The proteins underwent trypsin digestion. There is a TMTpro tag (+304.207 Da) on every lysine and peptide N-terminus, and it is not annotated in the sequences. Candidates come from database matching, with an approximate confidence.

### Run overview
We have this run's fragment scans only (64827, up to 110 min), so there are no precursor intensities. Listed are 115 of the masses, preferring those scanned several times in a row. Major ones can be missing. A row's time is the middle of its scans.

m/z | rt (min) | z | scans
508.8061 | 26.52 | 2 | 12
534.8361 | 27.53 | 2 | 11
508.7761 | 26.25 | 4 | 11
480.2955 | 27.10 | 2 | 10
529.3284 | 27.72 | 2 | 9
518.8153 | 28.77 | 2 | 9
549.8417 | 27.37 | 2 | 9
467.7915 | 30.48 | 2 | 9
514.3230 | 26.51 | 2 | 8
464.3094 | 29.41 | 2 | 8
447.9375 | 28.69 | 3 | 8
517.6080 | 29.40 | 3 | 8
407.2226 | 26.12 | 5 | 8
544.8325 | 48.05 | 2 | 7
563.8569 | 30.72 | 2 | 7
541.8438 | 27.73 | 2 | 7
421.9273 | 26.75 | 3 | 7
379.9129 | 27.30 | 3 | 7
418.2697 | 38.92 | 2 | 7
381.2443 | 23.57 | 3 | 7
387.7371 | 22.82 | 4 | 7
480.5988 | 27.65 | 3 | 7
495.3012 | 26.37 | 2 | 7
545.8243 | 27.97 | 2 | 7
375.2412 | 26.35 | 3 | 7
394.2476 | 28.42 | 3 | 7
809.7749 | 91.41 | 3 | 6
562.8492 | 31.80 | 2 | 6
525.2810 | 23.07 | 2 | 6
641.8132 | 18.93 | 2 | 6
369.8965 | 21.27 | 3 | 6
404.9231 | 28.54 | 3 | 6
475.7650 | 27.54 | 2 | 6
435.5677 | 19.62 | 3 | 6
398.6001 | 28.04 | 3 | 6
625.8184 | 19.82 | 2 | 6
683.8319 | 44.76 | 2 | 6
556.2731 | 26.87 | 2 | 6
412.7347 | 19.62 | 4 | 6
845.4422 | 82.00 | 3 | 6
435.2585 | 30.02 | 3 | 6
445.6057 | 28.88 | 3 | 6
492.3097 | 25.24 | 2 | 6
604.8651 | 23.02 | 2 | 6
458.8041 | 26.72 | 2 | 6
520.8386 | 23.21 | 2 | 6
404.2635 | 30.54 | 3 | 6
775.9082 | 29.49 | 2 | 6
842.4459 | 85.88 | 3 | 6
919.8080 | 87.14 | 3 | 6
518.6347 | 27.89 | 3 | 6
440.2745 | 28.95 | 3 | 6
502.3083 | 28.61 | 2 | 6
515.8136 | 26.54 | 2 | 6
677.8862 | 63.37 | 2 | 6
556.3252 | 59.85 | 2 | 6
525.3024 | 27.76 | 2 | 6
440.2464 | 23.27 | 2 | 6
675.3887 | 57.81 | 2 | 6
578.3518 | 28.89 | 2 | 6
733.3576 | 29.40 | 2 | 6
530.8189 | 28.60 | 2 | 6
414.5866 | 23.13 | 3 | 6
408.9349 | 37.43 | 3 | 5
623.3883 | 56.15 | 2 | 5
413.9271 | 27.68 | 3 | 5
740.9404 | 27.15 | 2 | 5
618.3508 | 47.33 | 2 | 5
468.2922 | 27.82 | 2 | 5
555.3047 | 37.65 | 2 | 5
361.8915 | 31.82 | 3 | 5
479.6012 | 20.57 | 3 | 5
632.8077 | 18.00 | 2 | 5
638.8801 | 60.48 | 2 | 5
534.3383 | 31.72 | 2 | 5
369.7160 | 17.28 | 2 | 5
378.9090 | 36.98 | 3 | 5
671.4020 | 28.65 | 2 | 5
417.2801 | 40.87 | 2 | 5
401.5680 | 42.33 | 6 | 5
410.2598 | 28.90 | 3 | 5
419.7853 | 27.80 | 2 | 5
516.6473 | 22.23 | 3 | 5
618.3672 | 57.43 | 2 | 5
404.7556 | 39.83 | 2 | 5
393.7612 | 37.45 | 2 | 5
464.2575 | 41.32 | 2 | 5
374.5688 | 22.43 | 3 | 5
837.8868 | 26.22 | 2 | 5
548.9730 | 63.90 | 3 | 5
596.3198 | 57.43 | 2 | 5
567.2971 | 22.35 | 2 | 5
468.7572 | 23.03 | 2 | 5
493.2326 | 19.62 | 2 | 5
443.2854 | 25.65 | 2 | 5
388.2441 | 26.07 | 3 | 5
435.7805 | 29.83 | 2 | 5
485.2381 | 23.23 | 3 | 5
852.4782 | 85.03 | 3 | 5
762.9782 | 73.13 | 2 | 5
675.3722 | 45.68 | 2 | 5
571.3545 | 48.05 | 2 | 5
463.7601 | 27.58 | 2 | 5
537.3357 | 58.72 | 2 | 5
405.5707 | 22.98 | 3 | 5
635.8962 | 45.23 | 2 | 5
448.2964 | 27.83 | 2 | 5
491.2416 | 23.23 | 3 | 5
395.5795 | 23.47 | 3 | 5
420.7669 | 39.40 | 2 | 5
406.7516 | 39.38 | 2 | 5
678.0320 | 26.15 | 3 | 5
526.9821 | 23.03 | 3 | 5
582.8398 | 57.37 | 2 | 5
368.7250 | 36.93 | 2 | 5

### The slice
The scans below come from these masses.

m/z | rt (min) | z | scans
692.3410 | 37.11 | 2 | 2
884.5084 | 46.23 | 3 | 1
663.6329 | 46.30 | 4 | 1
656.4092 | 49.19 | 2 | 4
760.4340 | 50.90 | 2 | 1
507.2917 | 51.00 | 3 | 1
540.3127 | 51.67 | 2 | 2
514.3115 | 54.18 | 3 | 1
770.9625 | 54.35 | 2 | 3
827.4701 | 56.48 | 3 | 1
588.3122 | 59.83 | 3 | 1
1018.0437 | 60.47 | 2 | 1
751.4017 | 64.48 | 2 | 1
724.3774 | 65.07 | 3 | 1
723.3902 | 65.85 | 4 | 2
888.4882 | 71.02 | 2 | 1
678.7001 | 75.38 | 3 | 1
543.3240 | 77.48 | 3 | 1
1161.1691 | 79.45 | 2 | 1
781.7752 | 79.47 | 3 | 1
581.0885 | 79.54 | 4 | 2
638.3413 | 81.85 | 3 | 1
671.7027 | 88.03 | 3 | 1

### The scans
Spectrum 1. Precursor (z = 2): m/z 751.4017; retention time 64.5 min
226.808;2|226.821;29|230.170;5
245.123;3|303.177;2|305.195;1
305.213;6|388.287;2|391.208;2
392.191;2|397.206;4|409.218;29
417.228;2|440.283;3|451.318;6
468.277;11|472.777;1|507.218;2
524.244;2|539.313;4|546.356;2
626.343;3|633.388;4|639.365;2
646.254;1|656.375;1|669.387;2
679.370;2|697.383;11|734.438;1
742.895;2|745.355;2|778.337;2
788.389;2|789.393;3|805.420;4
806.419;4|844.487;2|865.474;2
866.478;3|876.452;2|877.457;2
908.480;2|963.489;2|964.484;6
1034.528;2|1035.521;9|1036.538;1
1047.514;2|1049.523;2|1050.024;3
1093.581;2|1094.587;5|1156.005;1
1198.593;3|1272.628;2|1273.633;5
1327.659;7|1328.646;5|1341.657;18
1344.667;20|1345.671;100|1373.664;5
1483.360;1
Annotated peaks: 245.123 = y2-NH3; 305.213 = intact tag; 391.208 = y3-H2O; 392.191 = y3-NH3; 397.206 = int(PALD); 409.218 = y3; 440.283 = a1; 468.277 = b1; 507.218 = y4-NH3; 524.244 = y4; 539.313 = b2; 626.343 = b3; 669.387 = a4; 679.370 = b4-H2O; 697.383 = b4; 742.895 = prec-NH3++; 788.389 = y7-NH3; 805.420 = y7; 806.419 = y7 isotope; 865.474 = b6; 876.452 = y8; 877.457 = y8 isotope; 963.489 = y9; 1034.528 = y10; 1093.581 = b8
Rank 1: YASAPALDFSR
Estimated probability: 99%
Close rivals: nothing close

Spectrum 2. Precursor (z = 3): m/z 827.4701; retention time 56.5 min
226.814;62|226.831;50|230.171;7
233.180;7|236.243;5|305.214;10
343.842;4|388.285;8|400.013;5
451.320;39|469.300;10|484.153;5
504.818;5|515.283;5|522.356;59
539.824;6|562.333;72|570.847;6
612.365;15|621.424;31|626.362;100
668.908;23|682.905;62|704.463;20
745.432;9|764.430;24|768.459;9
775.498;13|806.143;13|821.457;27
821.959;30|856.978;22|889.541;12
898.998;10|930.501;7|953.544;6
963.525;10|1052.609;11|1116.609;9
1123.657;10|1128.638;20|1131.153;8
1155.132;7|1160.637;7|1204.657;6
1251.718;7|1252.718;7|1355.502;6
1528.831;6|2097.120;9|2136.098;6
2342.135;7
Annotated peaks: 305.214 = intact tag; 451.320 = y1; 469.300 = b3++; 504.818 = b4++; 522.356 = y2; 562.333 = b5++; 621.424 = y3; 626.362 = b6++; 682.905 = b7++; 704.463 = y4-CH4SO; 764.430 = b8++; 768.459 = y4; 775.498 = y5-CH4SO; 806.143 = prec-CH4SO+++; 821.457 = b9++; 821.959 = b9++ isotope; 856.978 = b10++; 889.541 = y6-CH4SO; 930.501 = b11++; 953.544 = y6; 1052.609 = y7-CH4SO; 1116.609 = y7; 1123.657 = b5; 1251.718 = b6; 1252.718 = b6 isotope
Rank 1: KAEADQIYNAM(ox)VAK
Estimated probability: 99%
Close rivals: nothing close

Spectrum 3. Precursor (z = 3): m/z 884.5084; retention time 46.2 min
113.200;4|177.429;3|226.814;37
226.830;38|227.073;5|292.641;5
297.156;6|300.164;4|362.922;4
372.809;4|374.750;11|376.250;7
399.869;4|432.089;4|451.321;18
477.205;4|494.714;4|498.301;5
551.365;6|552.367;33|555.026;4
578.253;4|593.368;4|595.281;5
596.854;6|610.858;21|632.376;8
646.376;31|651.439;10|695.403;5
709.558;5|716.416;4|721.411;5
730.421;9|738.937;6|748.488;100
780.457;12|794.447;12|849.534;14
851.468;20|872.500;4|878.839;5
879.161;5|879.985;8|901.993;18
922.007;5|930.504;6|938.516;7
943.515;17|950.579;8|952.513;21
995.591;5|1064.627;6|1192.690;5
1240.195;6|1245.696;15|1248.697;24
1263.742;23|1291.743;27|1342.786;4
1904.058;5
Annotated peaks: 297.156 = int(PQA); 374.750 = y4++; 376.250 = b1; 451.321 = y1; 498.301 = b7++; 552.367 = y2; 596.854 = y8++; 610.858 = b9++; 632.376 = y9++; 646.376 = b10++; 651.439 = y3; 716.416 = y11++; 721.411 = b12-H2O++; 730.421 = b12++; 748.488 = y4; 780.457 = b5-NH3; 794.447 = b13++; 849.534 = y5; 851.468 = b14++; 878.839 = prec-NH3+++; 901.993 = b15++; 943.515 = b16-H2O++; 950.579 = y6; 952.513 = b16++; 995.591 = b7; 1064.627 = y7; 1192.690 = y8; 1245.696 = y9-H2O; 1263.742 = y9; 1291.743 = b10; 1342.786 = y10-H2O; 1904.058 = b16
Rank 1: APRPAPTPQAPAQNTTPVTK
Estimated probability: 99%
Close rivals: nothing close

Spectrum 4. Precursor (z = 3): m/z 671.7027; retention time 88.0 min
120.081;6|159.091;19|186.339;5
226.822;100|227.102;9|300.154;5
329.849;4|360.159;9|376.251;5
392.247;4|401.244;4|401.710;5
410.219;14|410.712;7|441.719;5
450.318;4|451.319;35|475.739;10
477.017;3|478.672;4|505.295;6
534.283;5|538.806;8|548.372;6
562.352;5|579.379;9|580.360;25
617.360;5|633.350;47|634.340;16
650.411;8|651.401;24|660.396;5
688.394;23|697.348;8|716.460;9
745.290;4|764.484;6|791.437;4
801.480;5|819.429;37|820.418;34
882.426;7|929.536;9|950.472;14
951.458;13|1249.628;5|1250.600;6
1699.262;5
Annotated peaks: 159.091 = immonium W; 300.154 = int(LDA); 360.159 = int(MLD); 376.251 = b1; 451.319 = y1; 505.295 = b2; 562.352 = y2-H2O; 580.360 = y2; 633.350 = b3; 651.401 = y3; 764.484 = y4; 791.437 = a4; 819.429 = b4; 950.472 = b5; 1249.628 = b8
Rank 1: AEQWMLDALAQ(deam)K
Estimated probability: 70%
Close rivals: AEQWMIDALAQ(deam)K [25%]

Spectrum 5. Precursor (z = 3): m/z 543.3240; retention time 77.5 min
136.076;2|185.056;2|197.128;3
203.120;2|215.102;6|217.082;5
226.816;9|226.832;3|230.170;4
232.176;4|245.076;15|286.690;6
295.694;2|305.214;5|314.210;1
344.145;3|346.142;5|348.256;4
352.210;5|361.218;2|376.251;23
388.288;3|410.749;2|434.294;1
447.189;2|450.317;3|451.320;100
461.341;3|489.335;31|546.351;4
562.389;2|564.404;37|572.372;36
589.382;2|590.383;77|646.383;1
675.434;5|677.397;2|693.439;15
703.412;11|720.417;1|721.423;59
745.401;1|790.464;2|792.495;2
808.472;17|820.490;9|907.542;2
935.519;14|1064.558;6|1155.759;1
Annotated peaks: 215.102 = int(VD); 217.082 = int(DE-CO); 245.076 = int(DE); 305.214 = intact tag; 344.145 = int(VDE); 346.142 = int(MVD); 348.256 = a1; 376.251 = b1; 434.294 = y1-NH3; 447.189 = int(TMVD); 451.320 = y1; 461.341 = a2; 489.335 = b2; 562.389 = a3; 564.404 = y2; 572.372 = b3-H2O; 590.383 = b3; 675.434 = y3-H2O; 693.439 = y3; 703.412 = b4-H2O; 721.423 = b4; 790.464 = y4-H2O; 792.495 = a5; 808.472 = y4; 820.490 = b5; 907.542 = y5; 935.519 = b6; 1064.558 = b7
Rank 1: AITMVDELK
Estimated probability: 99%
Close rivals: nothing close

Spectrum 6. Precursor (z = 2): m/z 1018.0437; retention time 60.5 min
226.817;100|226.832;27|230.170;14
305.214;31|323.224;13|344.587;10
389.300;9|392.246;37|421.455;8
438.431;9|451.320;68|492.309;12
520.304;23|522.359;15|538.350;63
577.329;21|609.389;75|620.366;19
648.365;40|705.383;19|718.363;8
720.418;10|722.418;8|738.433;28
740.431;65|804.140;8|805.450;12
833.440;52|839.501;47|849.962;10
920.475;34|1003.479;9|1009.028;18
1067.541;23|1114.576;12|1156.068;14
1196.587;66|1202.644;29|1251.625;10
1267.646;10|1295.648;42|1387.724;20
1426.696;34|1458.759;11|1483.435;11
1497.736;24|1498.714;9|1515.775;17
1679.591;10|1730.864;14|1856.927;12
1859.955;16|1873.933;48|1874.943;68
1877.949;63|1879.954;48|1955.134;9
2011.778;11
Annotated peaks: 305.214 = intact tag; 392.246 = b1; 451.320 = y1; 492.309 = a2; 520.304 = b2; 538.350 = y2; 577.329 = b3; 609.389 = y3; 620.366 = a4; 648.365 = b4; 705.383 = b5; 722.418 = y4-H2O; 740.431 = y4; 805.450 = a6; 833.440 = b6; 839.501 = y5; 920.475 = b7; 1009.028 = prec-H2O++; 1067.541 = b8; 1196.587 = b9; 1202.644 = y8; 1295.648 = b10; 1387.724 = y10; 1426.696 = b11; 1458.759 = y11; 1497.736 = b12; 1515.775 = y12
Rank 1: SQGAGQSFEVMASK
Estimated probability: 99%
Close rivals: nothing close

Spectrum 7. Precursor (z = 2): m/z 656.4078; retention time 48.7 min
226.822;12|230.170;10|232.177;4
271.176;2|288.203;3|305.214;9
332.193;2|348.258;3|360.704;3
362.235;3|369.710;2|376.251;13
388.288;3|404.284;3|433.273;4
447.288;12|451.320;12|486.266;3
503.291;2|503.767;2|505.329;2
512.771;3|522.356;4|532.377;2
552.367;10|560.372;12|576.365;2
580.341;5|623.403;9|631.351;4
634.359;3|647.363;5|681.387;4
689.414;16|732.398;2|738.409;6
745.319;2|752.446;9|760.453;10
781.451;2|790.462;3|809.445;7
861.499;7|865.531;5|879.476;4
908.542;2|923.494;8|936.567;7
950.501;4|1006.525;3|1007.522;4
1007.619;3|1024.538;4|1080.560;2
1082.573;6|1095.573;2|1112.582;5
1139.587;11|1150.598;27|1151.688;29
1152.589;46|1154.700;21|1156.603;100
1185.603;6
Annotated peaks: 305.214 = intact tag; 348.258 = a1; 376.251 = b1; 433.273 = y5++; 447.288 = b2; 451.320 = y1; 532.377 = a3; 552.367 = y2; 560.372 = b3; 623.403 = y3; 689.414 = b4; 752.446 = y4; 760.453 = b5; 861.499 = b6; 865.531 = y5; 936.567 = y6
Rank 1: AALEATK
Estimated probability: 99%
Close rivals: nothing close

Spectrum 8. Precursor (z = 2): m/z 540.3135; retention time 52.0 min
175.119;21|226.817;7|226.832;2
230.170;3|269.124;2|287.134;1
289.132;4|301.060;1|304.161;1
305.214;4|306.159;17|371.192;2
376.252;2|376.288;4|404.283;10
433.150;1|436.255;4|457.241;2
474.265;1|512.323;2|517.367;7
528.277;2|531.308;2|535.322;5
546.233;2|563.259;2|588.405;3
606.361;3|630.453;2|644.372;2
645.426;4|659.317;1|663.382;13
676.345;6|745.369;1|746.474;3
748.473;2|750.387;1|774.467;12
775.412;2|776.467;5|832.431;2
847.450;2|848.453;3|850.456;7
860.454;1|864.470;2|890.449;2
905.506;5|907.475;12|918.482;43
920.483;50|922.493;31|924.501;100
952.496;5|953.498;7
Annotated peaks: 175.119 = y1; 289.132 = y2-NH3; 305.214 = intact tag; 306.159 = y2; 371.192 = int(LAGE); 376.288 = a1; 404.283 = b1; 517.367 = b2; 531.308 = prec-H2O++; 546.233 = y5-NH3; 563.259 = y5; 588.405 = b3; 645.426 = b4; 659.317 = y6-NH3; 676.345 = y6; 746.474 = a5; 774.467 = b5; 905.506 = b6
Rank 1: VLAGEMR
Estimated probability: 90%
Close rivals: nothing close

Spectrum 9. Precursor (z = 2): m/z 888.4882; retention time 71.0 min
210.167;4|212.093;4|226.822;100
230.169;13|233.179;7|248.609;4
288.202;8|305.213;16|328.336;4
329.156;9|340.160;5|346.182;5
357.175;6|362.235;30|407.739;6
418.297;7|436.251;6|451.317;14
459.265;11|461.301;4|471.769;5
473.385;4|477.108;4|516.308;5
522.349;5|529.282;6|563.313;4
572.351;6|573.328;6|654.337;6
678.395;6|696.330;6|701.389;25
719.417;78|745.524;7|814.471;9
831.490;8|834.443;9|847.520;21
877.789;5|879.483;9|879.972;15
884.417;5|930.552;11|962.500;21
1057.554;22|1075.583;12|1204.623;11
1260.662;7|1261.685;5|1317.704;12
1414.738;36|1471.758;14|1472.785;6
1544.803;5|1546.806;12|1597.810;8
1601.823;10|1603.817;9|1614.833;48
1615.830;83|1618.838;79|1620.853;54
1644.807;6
Annotated peaks: 305.213 = intact tag; 329.156 = y3-NH3; 340.160 = int(PGGQ); 346.182 = y3; 357.175 = int(IGAD); 362.235 = b1; 459.265 = y4; 516.308 = b3; 572.351 = y5; 573.328 = b4; 701.389 = b5; 719.417 = y6; 814.471 = b6; 834.443 = y7; 879.483 = prec-H2O++; 879.972 = prec-NH3++; 962.500 = y9; 1057.554 = b9; 1075.583 = y10; 1204.623 = b10; 1260.662 = y12; 1317.704 = b11; 1414.738 = y14
Rank 1: GPGGQIGADFIINGR
Estimated probability: 99%
Close rivals: nothing close

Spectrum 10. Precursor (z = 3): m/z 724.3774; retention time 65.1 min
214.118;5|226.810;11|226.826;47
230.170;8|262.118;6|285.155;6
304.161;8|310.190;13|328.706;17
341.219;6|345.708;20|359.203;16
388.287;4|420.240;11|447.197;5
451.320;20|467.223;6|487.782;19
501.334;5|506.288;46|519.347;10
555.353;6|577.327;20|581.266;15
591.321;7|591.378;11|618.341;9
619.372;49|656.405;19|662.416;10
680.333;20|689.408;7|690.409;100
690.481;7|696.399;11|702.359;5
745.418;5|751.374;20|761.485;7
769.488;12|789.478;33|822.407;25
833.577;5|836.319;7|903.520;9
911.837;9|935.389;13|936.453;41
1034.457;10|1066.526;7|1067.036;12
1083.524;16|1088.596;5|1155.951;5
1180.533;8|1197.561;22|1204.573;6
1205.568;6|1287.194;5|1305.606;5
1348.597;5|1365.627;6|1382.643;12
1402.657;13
Annotated peaks: 214.118 = int(VN); 262.118 = int(NF); 285.155 = int(AVN); 304.161 = y2; 447.197 = int(NANF); 467.223 = y3; 506.288 = b2; 581.266 = y4; 591.378 = a3; 619.372 = b3; 662.416 = a4; 680.333 = y5; 690.409 = b4; 751.374 = y6; 761.485 = a5; 789.478 = b5; 822.407 = y7; 903.520 = b6; 936.453 = y8; 1083.524 = y9; 1088.596 = b8; 1180.533 = y10-NH3; 1197.561 = y10; 1382.643 = y12
Rank 1: SNLAVNANFNAAVNYER
Estimated probability: 99%
Close rivals: nothing close

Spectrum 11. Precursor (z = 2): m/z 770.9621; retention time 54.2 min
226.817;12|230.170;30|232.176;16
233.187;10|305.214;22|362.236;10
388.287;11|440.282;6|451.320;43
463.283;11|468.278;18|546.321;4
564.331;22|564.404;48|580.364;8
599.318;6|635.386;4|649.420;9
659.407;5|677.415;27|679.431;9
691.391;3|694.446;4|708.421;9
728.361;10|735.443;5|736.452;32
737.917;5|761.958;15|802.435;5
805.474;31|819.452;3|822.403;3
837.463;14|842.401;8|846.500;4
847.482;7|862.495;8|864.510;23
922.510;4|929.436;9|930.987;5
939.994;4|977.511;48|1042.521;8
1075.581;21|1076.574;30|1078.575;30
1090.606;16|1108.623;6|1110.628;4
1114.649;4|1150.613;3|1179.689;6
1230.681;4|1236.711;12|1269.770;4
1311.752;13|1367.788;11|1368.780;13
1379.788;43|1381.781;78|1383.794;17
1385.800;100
Annotated peaks: 305.214 = intact tag; 362.236 = b1; 451.320 = y1; 463.283 = b2; 546.321 = b3-H2O; 564.331 = b3; 564.404 = y2; 649.420 = a4; 659.407 = b4-H2O; 677.415 = b4; 679.431 = y3; 736.452 = y4; 761.958 = prec-H2O++; 805.474 = b5; 846.500 = y5-H2O; 847.482 = y5-NH3; 862.495 = b6; 864.510 = y5; 1090.606 = b8; 1179.689 = y8
Rank 1: GTTLQGDLK
Estimated probability: 99%
Close rivals: nothing close
Another precursor seems to contribute: YMENSLKEQEK/3 at m/z 771.10, with 580.364 = y2; 599.318 = b2; 708.421 = y3; 728.361 = b3; 837.463 = y4; 842.401 = b4; 929.436 = b5; 1042.521 = b6; 1269.770 = y5

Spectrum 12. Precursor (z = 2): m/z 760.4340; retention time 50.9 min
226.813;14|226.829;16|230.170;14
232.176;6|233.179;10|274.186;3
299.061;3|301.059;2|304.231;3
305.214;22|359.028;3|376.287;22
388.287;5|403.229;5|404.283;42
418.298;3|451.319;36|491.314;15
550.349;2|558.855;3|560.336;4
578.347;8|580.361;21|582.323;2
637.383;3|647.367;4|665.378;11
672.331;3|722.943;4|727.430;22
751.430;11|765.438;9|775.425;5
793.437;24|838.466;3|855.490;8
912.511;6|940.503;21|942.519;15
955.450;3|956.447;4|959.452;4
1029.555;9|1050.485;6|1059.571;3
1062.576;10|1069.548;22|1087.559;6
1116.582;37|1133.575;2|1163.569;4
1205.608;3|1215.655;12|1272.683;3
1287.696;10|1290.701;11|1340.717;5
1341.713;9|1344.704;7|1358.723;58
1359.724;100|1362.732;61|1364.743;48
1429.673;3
Annotated peaks: 305.214 = intact tag; 376.287 = a1; 404.283 = b1; 451.319 = y1; 491.314 = b2; 550.349 = a3; 560.336 = b3-H2O; 578.347 = b3; 580.361 = y2; 637.383 = a4; 647.367 = b4-H2O; 665.378 = b4; 727.430 = y3; 751.430 = prec-H2O++; 765.438 = a5; 775.425 = b5-H2O; 793.437 = b5; 838.466 = y4-NH3; 855.490 = y4; 912.511 = a6; 940.503 = b6; 942.519 = y5; 1029.555 = y6; 1069.548 = b7; 1116.582 = y7
Rank 1: VSSSQFEK
Estimated probability: 99%
Close rivals: nothing close
Another precursor seems to contribute: IKHEIGSAYPGDEVR/3 at m/z 760.43, with 274.186 = y2; 403.229 = y3; 672.331 = y6; 1050.485 = y10; 1163.569 = y11; 1429.673 = y13

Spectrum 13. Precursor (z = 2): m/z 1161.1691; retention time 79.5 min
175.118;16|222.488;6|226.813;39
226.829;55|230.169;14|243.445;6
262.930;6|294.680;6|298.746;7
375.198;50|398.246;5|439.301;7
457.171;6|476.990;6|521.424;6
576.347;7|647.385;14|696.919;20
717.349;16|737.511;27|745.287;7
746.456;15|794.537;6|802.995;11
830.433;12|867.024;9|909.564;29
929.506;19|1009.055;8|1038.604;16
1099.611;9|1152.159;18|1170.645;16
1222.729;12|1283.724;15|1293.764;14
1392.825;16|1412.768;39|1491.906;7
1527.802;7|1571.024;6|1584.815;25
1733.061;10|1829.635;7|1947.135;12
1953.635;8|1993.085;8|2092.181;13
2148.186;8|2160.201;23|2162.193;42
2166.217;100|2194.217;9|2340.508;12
Annotated peaks: 175.118 = y1; 375.198 = y3; 696.919 = b8++; 717.349 = y6; 737.511 = b1; 746.456 = b9++; 794.537 = b2; 802.995 = b10++; 830.433 = y7; 867.024 = b11++; 909.564 = b3; 929.506 = y8; 1038.604 = b4; 1099.611 = y10; 1152.159 = prec-H2O++; 1170.645 = y11; 1222.729 = b6; 1283.724 = y12; 1293.764 = b7; 1392.825 = b8; 1412.768 = y13; 1491.906 = b9; 1527.802 = y14; 1584.815 = y15; 1733.061 = b11; 1947.135 = b13
Rank 1: KGDEIAAVVLQVDAER
Estimated probability: 99%
Close rivals: nothing close

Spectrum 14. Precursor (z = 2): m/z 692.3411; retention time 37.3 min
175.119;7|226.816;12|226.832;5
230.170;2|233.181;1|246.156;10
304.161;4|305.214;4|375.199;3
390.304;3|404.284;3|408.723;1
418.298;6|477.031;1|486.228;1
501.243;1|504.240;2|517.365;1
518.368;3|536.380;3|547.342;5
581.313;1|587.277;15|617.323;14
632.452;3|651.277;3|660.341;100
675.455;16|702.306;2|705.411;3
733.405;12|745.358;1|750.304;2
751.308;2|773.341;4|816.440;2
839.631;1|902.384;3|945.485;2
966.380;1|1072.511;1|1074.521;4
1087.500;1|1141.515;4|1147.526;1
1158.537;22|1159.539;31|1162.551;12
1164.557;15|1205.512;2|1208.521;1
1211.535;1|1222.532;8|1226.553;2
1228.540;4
Annotated peaks: 175.119 = y1; 246.156 = y2; 305.214 = intact tag; 375.199 = y3; 390.304 = a1; 418.298 = b1; 486.228 = y4-H2O; 504.240 = y4; 547.342 = b2; 587.277 = y5-CH4SO; 651.277 = y5; 660.341 = prec-CH4SO++; 702.306 = y6-CH4SO; 705.411 = a4; 733.405 = b4; 773.341 = y7-CH4SO; 816.440 = b5-CH4SO; 902.384 = y8-CH4SO; 945.485 = b6-CH4SO; 966.380 = y8; 1074.521 = b7-CH4SO
Rank 1: IEADM(ox)EEAR
Estimated probability: 90%
Close rivals: nothing close

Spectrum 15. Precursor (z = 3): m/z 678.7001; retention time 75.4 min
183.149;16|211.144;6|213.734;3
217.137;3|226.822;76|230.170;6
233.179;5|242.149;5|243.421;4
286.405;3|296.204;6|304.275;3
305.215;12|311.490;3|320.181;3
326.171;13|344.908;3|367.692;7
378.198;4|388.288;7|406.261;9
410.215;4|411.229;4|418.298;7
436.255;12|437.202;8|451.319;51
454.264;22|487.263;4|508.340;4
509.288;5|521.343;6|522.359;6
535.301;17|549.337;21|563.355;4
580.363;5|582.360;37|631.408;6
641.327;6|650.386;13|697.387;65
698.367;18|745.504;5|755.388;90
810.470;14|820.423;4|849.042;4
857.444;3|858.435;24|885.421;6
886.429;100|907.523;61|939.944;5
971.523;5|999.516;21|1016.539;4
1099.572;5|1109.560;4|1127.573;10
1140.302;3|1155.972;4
Annotated peaks: 183.149 = int(PI-CO); 211.144 = int(PI); 242.149 = int(IQ); 305.215 = intact tag; 326.171 = int(PID); 406.261 = b1; 451.319 = y1; 454.264 = y5++; 509.288 = y6-H2O++; 535.301 = b2; 582.360 = y2; 697.387 = y3; 698.367 = b3; 755.388 = b4; 810.470 = y4; 858.435 = a5; 886.429 = b5; 907.523 = y5; 971.523 = a6; 999.516 = b6; 1099.572 = a7; 1109.560 = b7-H2O; 1127.573 = b7
Rank 1: TEYGMIQPIDMK
Estimated probability: 99%
Close rivals: nothing close

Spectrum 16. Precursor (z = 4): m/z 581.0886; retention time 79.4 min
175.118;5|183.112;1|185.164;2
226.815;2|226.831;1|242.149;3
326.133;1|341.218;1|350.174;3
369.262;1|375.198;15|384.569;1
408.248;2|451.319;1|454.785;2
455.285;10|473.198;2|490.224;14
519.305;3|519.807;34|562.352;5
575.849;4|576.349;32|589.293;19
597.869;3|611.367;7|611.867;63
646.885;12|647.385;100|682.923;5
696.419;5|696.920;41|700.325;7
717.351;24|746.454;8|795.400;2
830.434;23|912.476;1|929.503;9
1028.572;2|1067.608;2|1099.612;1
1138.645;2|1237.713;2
The same neutral mass as scan 13, in a different charge state and at about the same time. Recurring here: that scan's b8++, b9++, y1, y3, y6, y7, y8 and y10.
Annotated peaks: 175.118 = y1; 242.149 = int(LQ); 341.218 = int(VLQ); 350.174 = y6-H2O++; 369.262 = b1++; 375.198 = y3; 455.285 = b3++; 473.198 = y4-NH3; 490.224 = y4; 519.807 = b4++; 576.349 = b5++; 589.293 = y5; 611.867 = b6++; 647.385 = b7++; 696.920 = b8++; 700.325 = y6-NH3; 717.351 = y6; 746.454 = b9++; 830.434 = y7; 912.476 = y8-NH3; 929.503 = y8; 1028.572 = y9; 1099.612 = y10
Rank 1: KGDEIAAVVLQVDAER
Estimated probability: 99%
Close rivals: nothing close

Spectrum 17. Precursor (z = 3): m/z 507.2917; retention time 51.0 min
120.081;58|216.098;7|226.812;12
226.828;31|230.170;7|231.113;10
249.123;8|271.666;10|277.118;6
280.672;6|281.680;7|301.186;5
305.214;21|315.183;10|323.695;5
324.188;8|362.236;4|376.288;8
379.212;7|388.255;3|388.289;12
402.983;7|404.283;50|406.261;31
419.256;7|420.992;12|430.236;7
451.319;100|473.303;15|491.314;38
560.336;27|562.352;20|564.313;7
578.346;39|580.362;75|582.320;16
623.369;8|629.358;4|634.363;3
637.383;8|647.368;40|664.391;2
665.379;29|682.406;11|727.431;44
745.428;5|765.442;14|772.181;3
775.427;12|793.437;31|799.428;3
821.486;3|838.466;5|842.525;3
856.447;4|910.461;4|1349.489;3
Same neutral mass as scan 12, at another charge and at about the same time. Recurring here: scan 12's b1, b2, b3, b4, b5, y1, y2 and y3.
Annotated peaks: 120.081 = immonium F; 216.098 = int(SQ); 249.123 = int(FE-CO); 277.118 = int(FE); 281.680 = y2-H2O++; 305.214 = intact tag; 376.288 = a1; 404.283 = b1; 451.319 = y1; 473.303 = b2-H2O; 491.314 = b2; 560.336 = b3-H2O; 562.352 = y2-H2O; 578.346 = b3; 580.362 = y2; 637.383 = a4; 647.368 = b4-H2O; 665.379 = b4; 727.431 = y3; 765.442 = a5; 775.427 = b5-H2O; 793.437 = b5; 838.466 = y4-NH3
Rank 1: VSSSQFEK
Estimated probability: 99%
Close rivals: nothing close

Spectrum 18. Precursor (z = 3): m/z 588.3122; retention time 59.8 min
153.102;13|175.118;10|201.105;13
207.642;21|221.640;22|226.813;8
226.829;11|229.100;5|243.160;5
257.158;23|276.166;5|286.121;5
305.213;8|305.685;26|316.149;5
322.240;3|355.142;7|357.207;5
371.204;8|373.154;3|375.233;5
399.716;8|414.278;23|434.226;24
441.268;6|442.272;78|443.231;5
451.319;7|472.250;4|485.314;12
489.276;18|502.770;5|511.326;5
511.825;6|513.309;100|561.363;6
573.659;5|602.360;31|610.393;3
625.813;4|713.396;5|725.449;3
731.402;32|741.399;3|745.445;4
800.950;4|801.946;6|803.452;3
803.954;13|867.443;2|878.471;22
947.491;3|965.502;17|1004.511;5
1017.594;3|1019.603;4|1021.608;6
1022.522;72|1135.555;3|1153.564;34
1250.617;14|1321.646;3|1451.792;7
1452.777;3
Annotated peaks: 175.118 = y1; 201.105 = int(PM-CO); 221.640 = b1++; 229.100 = int(PM); 257.158 = b2++; 276.166 = y2; 286.121 = int(PMG); 305.213 = intact tag; 305.685 = b3++; 371.204 = b4++; 373.154 = int(PMGS); 375.233 = y3; 399.716 = b5++; 414.278 = a1; 434.226 = b6-H2O++; 442.272 = b1; 443.231 = b6++; 472.250 = y4-NH3; 485.314 = a2; 489.276 = y4; 513.309 = b2; 602.360 = y5; 625.813 = y11++; 713.396 = y6-H2O; 731.402 = y6; 741.399 = b4; 867.443 = b6-H2O; 878.471 = y7; 947.491 = y8-H2O; 965.502 = y8; 1004.511 = y9-H2O; 1022.522 = y9; 1135.555 = y10-H2O; 1153.564 = y10; 1250.617 = y11; 1321.646 = y12
Rank 1: HAPMGSFEINVTR
Estimated probability: 99%
Close rivals: nothing close

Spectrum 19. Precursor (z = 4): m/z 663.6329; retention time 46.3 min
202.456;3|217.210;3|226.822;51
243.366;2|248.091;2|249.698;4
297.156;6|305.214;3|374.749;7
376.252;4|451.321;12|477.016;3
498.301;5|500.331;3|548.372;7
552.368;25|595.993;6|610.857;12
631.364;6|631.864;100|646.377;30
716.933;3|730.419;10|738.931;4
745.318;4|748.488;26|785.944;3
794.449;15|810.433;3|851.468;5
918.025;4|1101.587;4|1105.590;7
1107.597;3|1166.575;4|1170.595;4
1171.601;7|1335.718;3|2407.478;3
The same neutral mass as scan 3, at another charge and at about the same time. The peaks in common include that scan's b10++, b12++, b13++, b14++, y1, y2, y4 and y4++.
Annotated peaks: 297.156 = int(PQA); 305.214 = intact tag; 374.749 = y4++; 376.252 = b1; 451.321 = y1; 498.301 = b7++; 552.368 = y2; 610.857 = b9++; 646.377 = b10++; 730.419 = b12++; 748.488 = y4; 785.944 = b13-NH3++; 794.449 = b13++; 851.468 = b14++
Rank 1: APRPAPTPQAPAQNTTPVTK
Estimated probability: 99%
Close rivals: nothing close

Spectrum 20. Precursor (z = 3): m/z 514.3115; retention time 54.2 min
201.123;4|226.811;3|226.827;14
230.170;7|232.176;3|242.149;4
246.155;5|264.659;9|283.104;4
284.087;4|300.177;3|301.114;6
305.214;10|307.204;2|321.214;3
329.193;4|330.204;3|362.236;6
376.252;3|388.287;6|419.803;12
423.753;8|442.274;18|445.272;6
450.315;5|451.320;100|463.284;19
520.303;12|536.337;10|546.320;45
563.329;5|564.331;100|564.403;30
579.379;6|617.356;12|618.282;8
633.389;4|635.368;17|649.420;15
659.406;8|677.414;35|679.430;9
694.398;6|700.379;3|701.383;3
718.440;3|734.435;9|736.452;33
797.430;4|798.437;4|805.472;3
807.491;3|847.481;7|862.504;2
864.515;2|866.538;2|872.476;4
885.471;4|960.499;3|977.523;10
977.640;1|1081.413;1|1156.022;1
The same neutral mass as scan 11, in a different charge state and at about the same time. Recurring here: scan 11's b3, b4, b5, y1, y2, y3, y4 and y5.
Annotated peaks: 242.149 = int(LQ); 301.114 = int(QGD); 305.214 = intact tag; 362.236 = b1; 423.753 = y5-H2O++; 445.272 = b2-H2O; 451.320 = y1; 463.284 = b2; 536.337 = a3; 546.320 = b3-H2O; 564.331 = b3; 564.403 = y2; 649.420 = a4; 659.406 = b4-H2O; 677.414 = b4; 679.430 = y3; 718.440 = y4-H2O; 736.452 = y4; 805.472 = b5; 847.481 = y5-NH3; 864.515 = y5; 960.499 = b7-NH3; 977.523 = b7
Rank 1: GTTLQGDLK
Estimated probability: 99%
Close rivals: nothing close

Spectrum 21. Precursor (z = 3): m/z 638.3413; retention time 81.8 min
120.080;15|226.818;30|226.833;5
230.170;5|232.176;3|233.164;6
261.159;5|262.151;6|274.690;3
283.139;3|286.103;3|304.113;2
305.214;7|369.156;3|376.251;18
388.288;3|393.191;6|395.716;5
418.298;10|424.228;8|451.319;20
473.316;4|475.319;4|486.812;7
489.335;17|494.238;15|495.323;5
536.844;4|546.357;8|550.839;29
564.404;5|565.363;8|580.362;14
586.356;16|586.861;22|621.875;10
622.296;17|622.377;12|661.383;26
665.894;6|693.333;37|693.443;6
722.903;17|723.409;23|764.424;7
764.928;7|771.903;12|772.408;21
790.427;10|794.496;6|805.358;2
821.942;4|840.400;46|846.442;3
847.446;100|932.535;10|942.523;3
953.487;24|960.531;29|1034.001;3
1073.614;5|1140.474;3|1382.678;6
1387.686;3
Annotated peaks: 120.080 = immonium F; 233.164 = int(LF-CO); 261.159 = int(LF); 262.151 = y2; 305.214 = intact tag; 376.251 = b1; 393.191 = y3; 489.335 = b2; 494.238 = y4; 546.357 = b3; 622.296 = y5; 661.383 = b4; 693.333 = y6; 772.408 = b5-H2O; 790.427 = b5; 840.400 = y7; 847.446 = b6; 932.535 = a7; 942.523 = b7-H2O; 953.487 = y8; 960.531 = b7; 1073.614 = b8
Rank 1: AIGDEGILFAQTMSR
Estimated probability: 99%
Close rivals: nothing close

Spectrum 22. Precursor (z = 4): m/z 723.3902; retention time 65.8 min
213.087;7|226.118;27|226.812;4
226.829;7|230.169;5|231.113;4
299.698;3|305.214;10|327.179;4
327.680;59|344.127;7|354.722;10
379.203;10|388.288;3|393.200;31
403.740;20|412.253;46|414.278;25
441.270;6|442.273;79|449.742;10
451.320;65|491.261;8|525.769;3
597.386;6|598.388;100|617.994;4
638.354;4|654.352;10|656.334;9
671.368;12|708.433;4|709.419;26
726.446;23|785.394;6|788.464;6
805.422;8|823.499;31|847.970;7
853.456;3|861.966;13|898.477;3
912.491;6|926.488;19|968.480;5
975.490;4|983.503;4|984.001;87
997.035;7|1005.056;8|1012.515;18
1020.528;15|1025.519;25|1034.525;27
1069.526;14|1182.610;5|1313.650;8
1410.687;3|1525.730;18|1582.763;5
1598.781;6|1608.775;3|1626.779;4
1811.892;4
Annotated peaks: 213.087 = int(PD); 226.118 = int(PQ); 299.698 = y2++; 305.214 = intact tag; 327.680 = b3++; 344.127 = int(PDM); 393.200 = b4++; 403.740 = y4-NH3++; 412.253 = y4++; 414.278 = a1; 442.273 = b1; 449.742 = b5++; 451.320 = y1; 491.261 = b6-H2O++; 598.388 = y2; 617.994 = b14+++; 654.352 = b3; 656.334 = b15+++; 671.368 = b9++; 708.433 = y3-H2O; 709.419 = y3-NH3; 726.446 = y3; 785.394 = b4; 805.422 = b12++; 823.499 = y4; 853.456 = y12++; 861.966 = b13++; 898.477 = b5; 926.488 = b14++; 975.490 = b15-NH3++; 984.001 = b15++; 997.035 = y15++; 1025.519 = b16-H2O++; 1034.525 = b16++
Rank 1: HPDMLTSVRPNGLEDTPQFK
Estimated probability: 99%
Close rivals: nothing close

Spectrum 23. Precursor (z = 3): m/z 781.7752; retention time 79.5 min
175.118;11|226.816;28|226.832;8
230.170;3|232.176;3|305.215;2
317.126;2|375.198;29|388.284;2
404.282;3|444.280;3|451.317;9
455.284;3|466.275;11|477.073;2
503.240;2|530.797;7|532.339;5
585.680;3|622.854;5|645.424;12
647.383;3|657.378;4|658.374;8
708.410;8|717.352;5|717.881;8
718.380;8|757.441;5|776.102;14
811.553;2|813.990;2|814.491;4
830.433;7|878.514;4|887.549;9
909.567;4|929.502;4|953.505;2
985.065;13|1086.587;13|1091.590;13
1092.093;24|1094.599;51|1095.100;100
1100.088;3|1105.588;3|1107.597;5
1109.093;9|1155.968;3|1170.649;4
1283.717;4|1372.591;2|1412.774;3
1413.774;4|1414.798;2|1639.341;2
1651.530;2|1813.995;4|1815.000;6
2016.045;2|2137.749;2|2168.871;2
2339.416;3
Against scan 16, the neutral mass is about 21.98 Da heavier. Recurring here: that scan's b3++, y1, y3, y6, y7 and y8. Shifted by that mass, divided by the ion's charge: scan 16's b4++ to 530.797, b6++ to 622.854, b7++ to 658.374, b9++ to 757.441.
Annotated peaks: 175.118 = y1; 305.215 = intact tag; 375.198 = y3; 455.284 = b3++; 530.797 = b4++; 622.854 = b6++; 658.374 = b7++; 717.352 = y6; 717.881 = y13++; 718.380 = y13++ isotope; 757.441 = b9++; 776.102 = prec-NH3+++; 813.990 = b10++; 814.491 = b10++ isotope; 830.433 = y7; 909.567 = b3; 929.502 = y8; 985.065 = b13++; 1170.649 = y11; 1283.717 = y12; 1414.798 = b8
Rank 1: KGDEIAAVVLQVDAER, carrying a sodium ion in place of a proton (+21.982 Da) at an undetermined site
Estimated probability: 90%
Close rivals: nothing close

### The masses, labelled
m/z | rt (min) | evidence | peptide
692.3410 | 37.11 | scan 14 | IEADM(ox)EEAR
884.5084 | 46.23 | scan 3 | APRPAPTPQAPAQNTTPVTK
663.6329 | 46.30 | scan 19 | APRPAPTPQAPAQNTTPVTK
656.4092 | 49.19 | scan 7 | AALEATK
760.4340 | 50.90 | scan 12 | VSSSQFEK
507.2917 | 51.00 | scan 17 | VSSSQFEK
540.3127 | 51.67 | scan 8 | VLAGEMR
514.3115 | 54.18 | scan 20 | GTTLQGDLK
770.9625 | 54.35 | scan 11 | GTTLQGDLK
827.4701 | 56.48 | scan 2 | KAEADQIYNAM(ox)VAK
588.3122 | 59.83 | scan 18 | HAPMGSFEINVTR
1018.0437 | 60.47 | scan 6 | SQGAGQSFEVMASK
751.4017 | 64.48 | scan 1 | YASAPALDFSR
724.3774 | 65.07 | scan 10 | SNLAVNANFNAAVNYER
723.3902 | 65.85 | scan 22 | HPDMLTSVRPNGLEDTPQFK
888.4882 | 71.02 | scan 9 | GPGGQIGADFIINGR
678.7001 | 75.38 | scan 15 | TEYGMIQPIDMK
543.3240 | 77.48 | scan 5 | AITMVDELK
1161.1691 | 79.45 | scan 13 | KGDEIAAVVLQVDAER
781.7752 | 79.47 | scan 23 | KGDEIAAVVLQVDAER, carrying a sodium ion in place of a proton (+21.982 Da) at an undetermined site
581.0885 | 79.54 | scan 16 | KGDEIAAVVLQVDAER
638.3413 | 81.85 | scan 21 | AIGDEGILFAQTMSR
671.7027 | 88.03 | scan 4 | AEQWMLDALAQ(deam)K (I or L uncertain)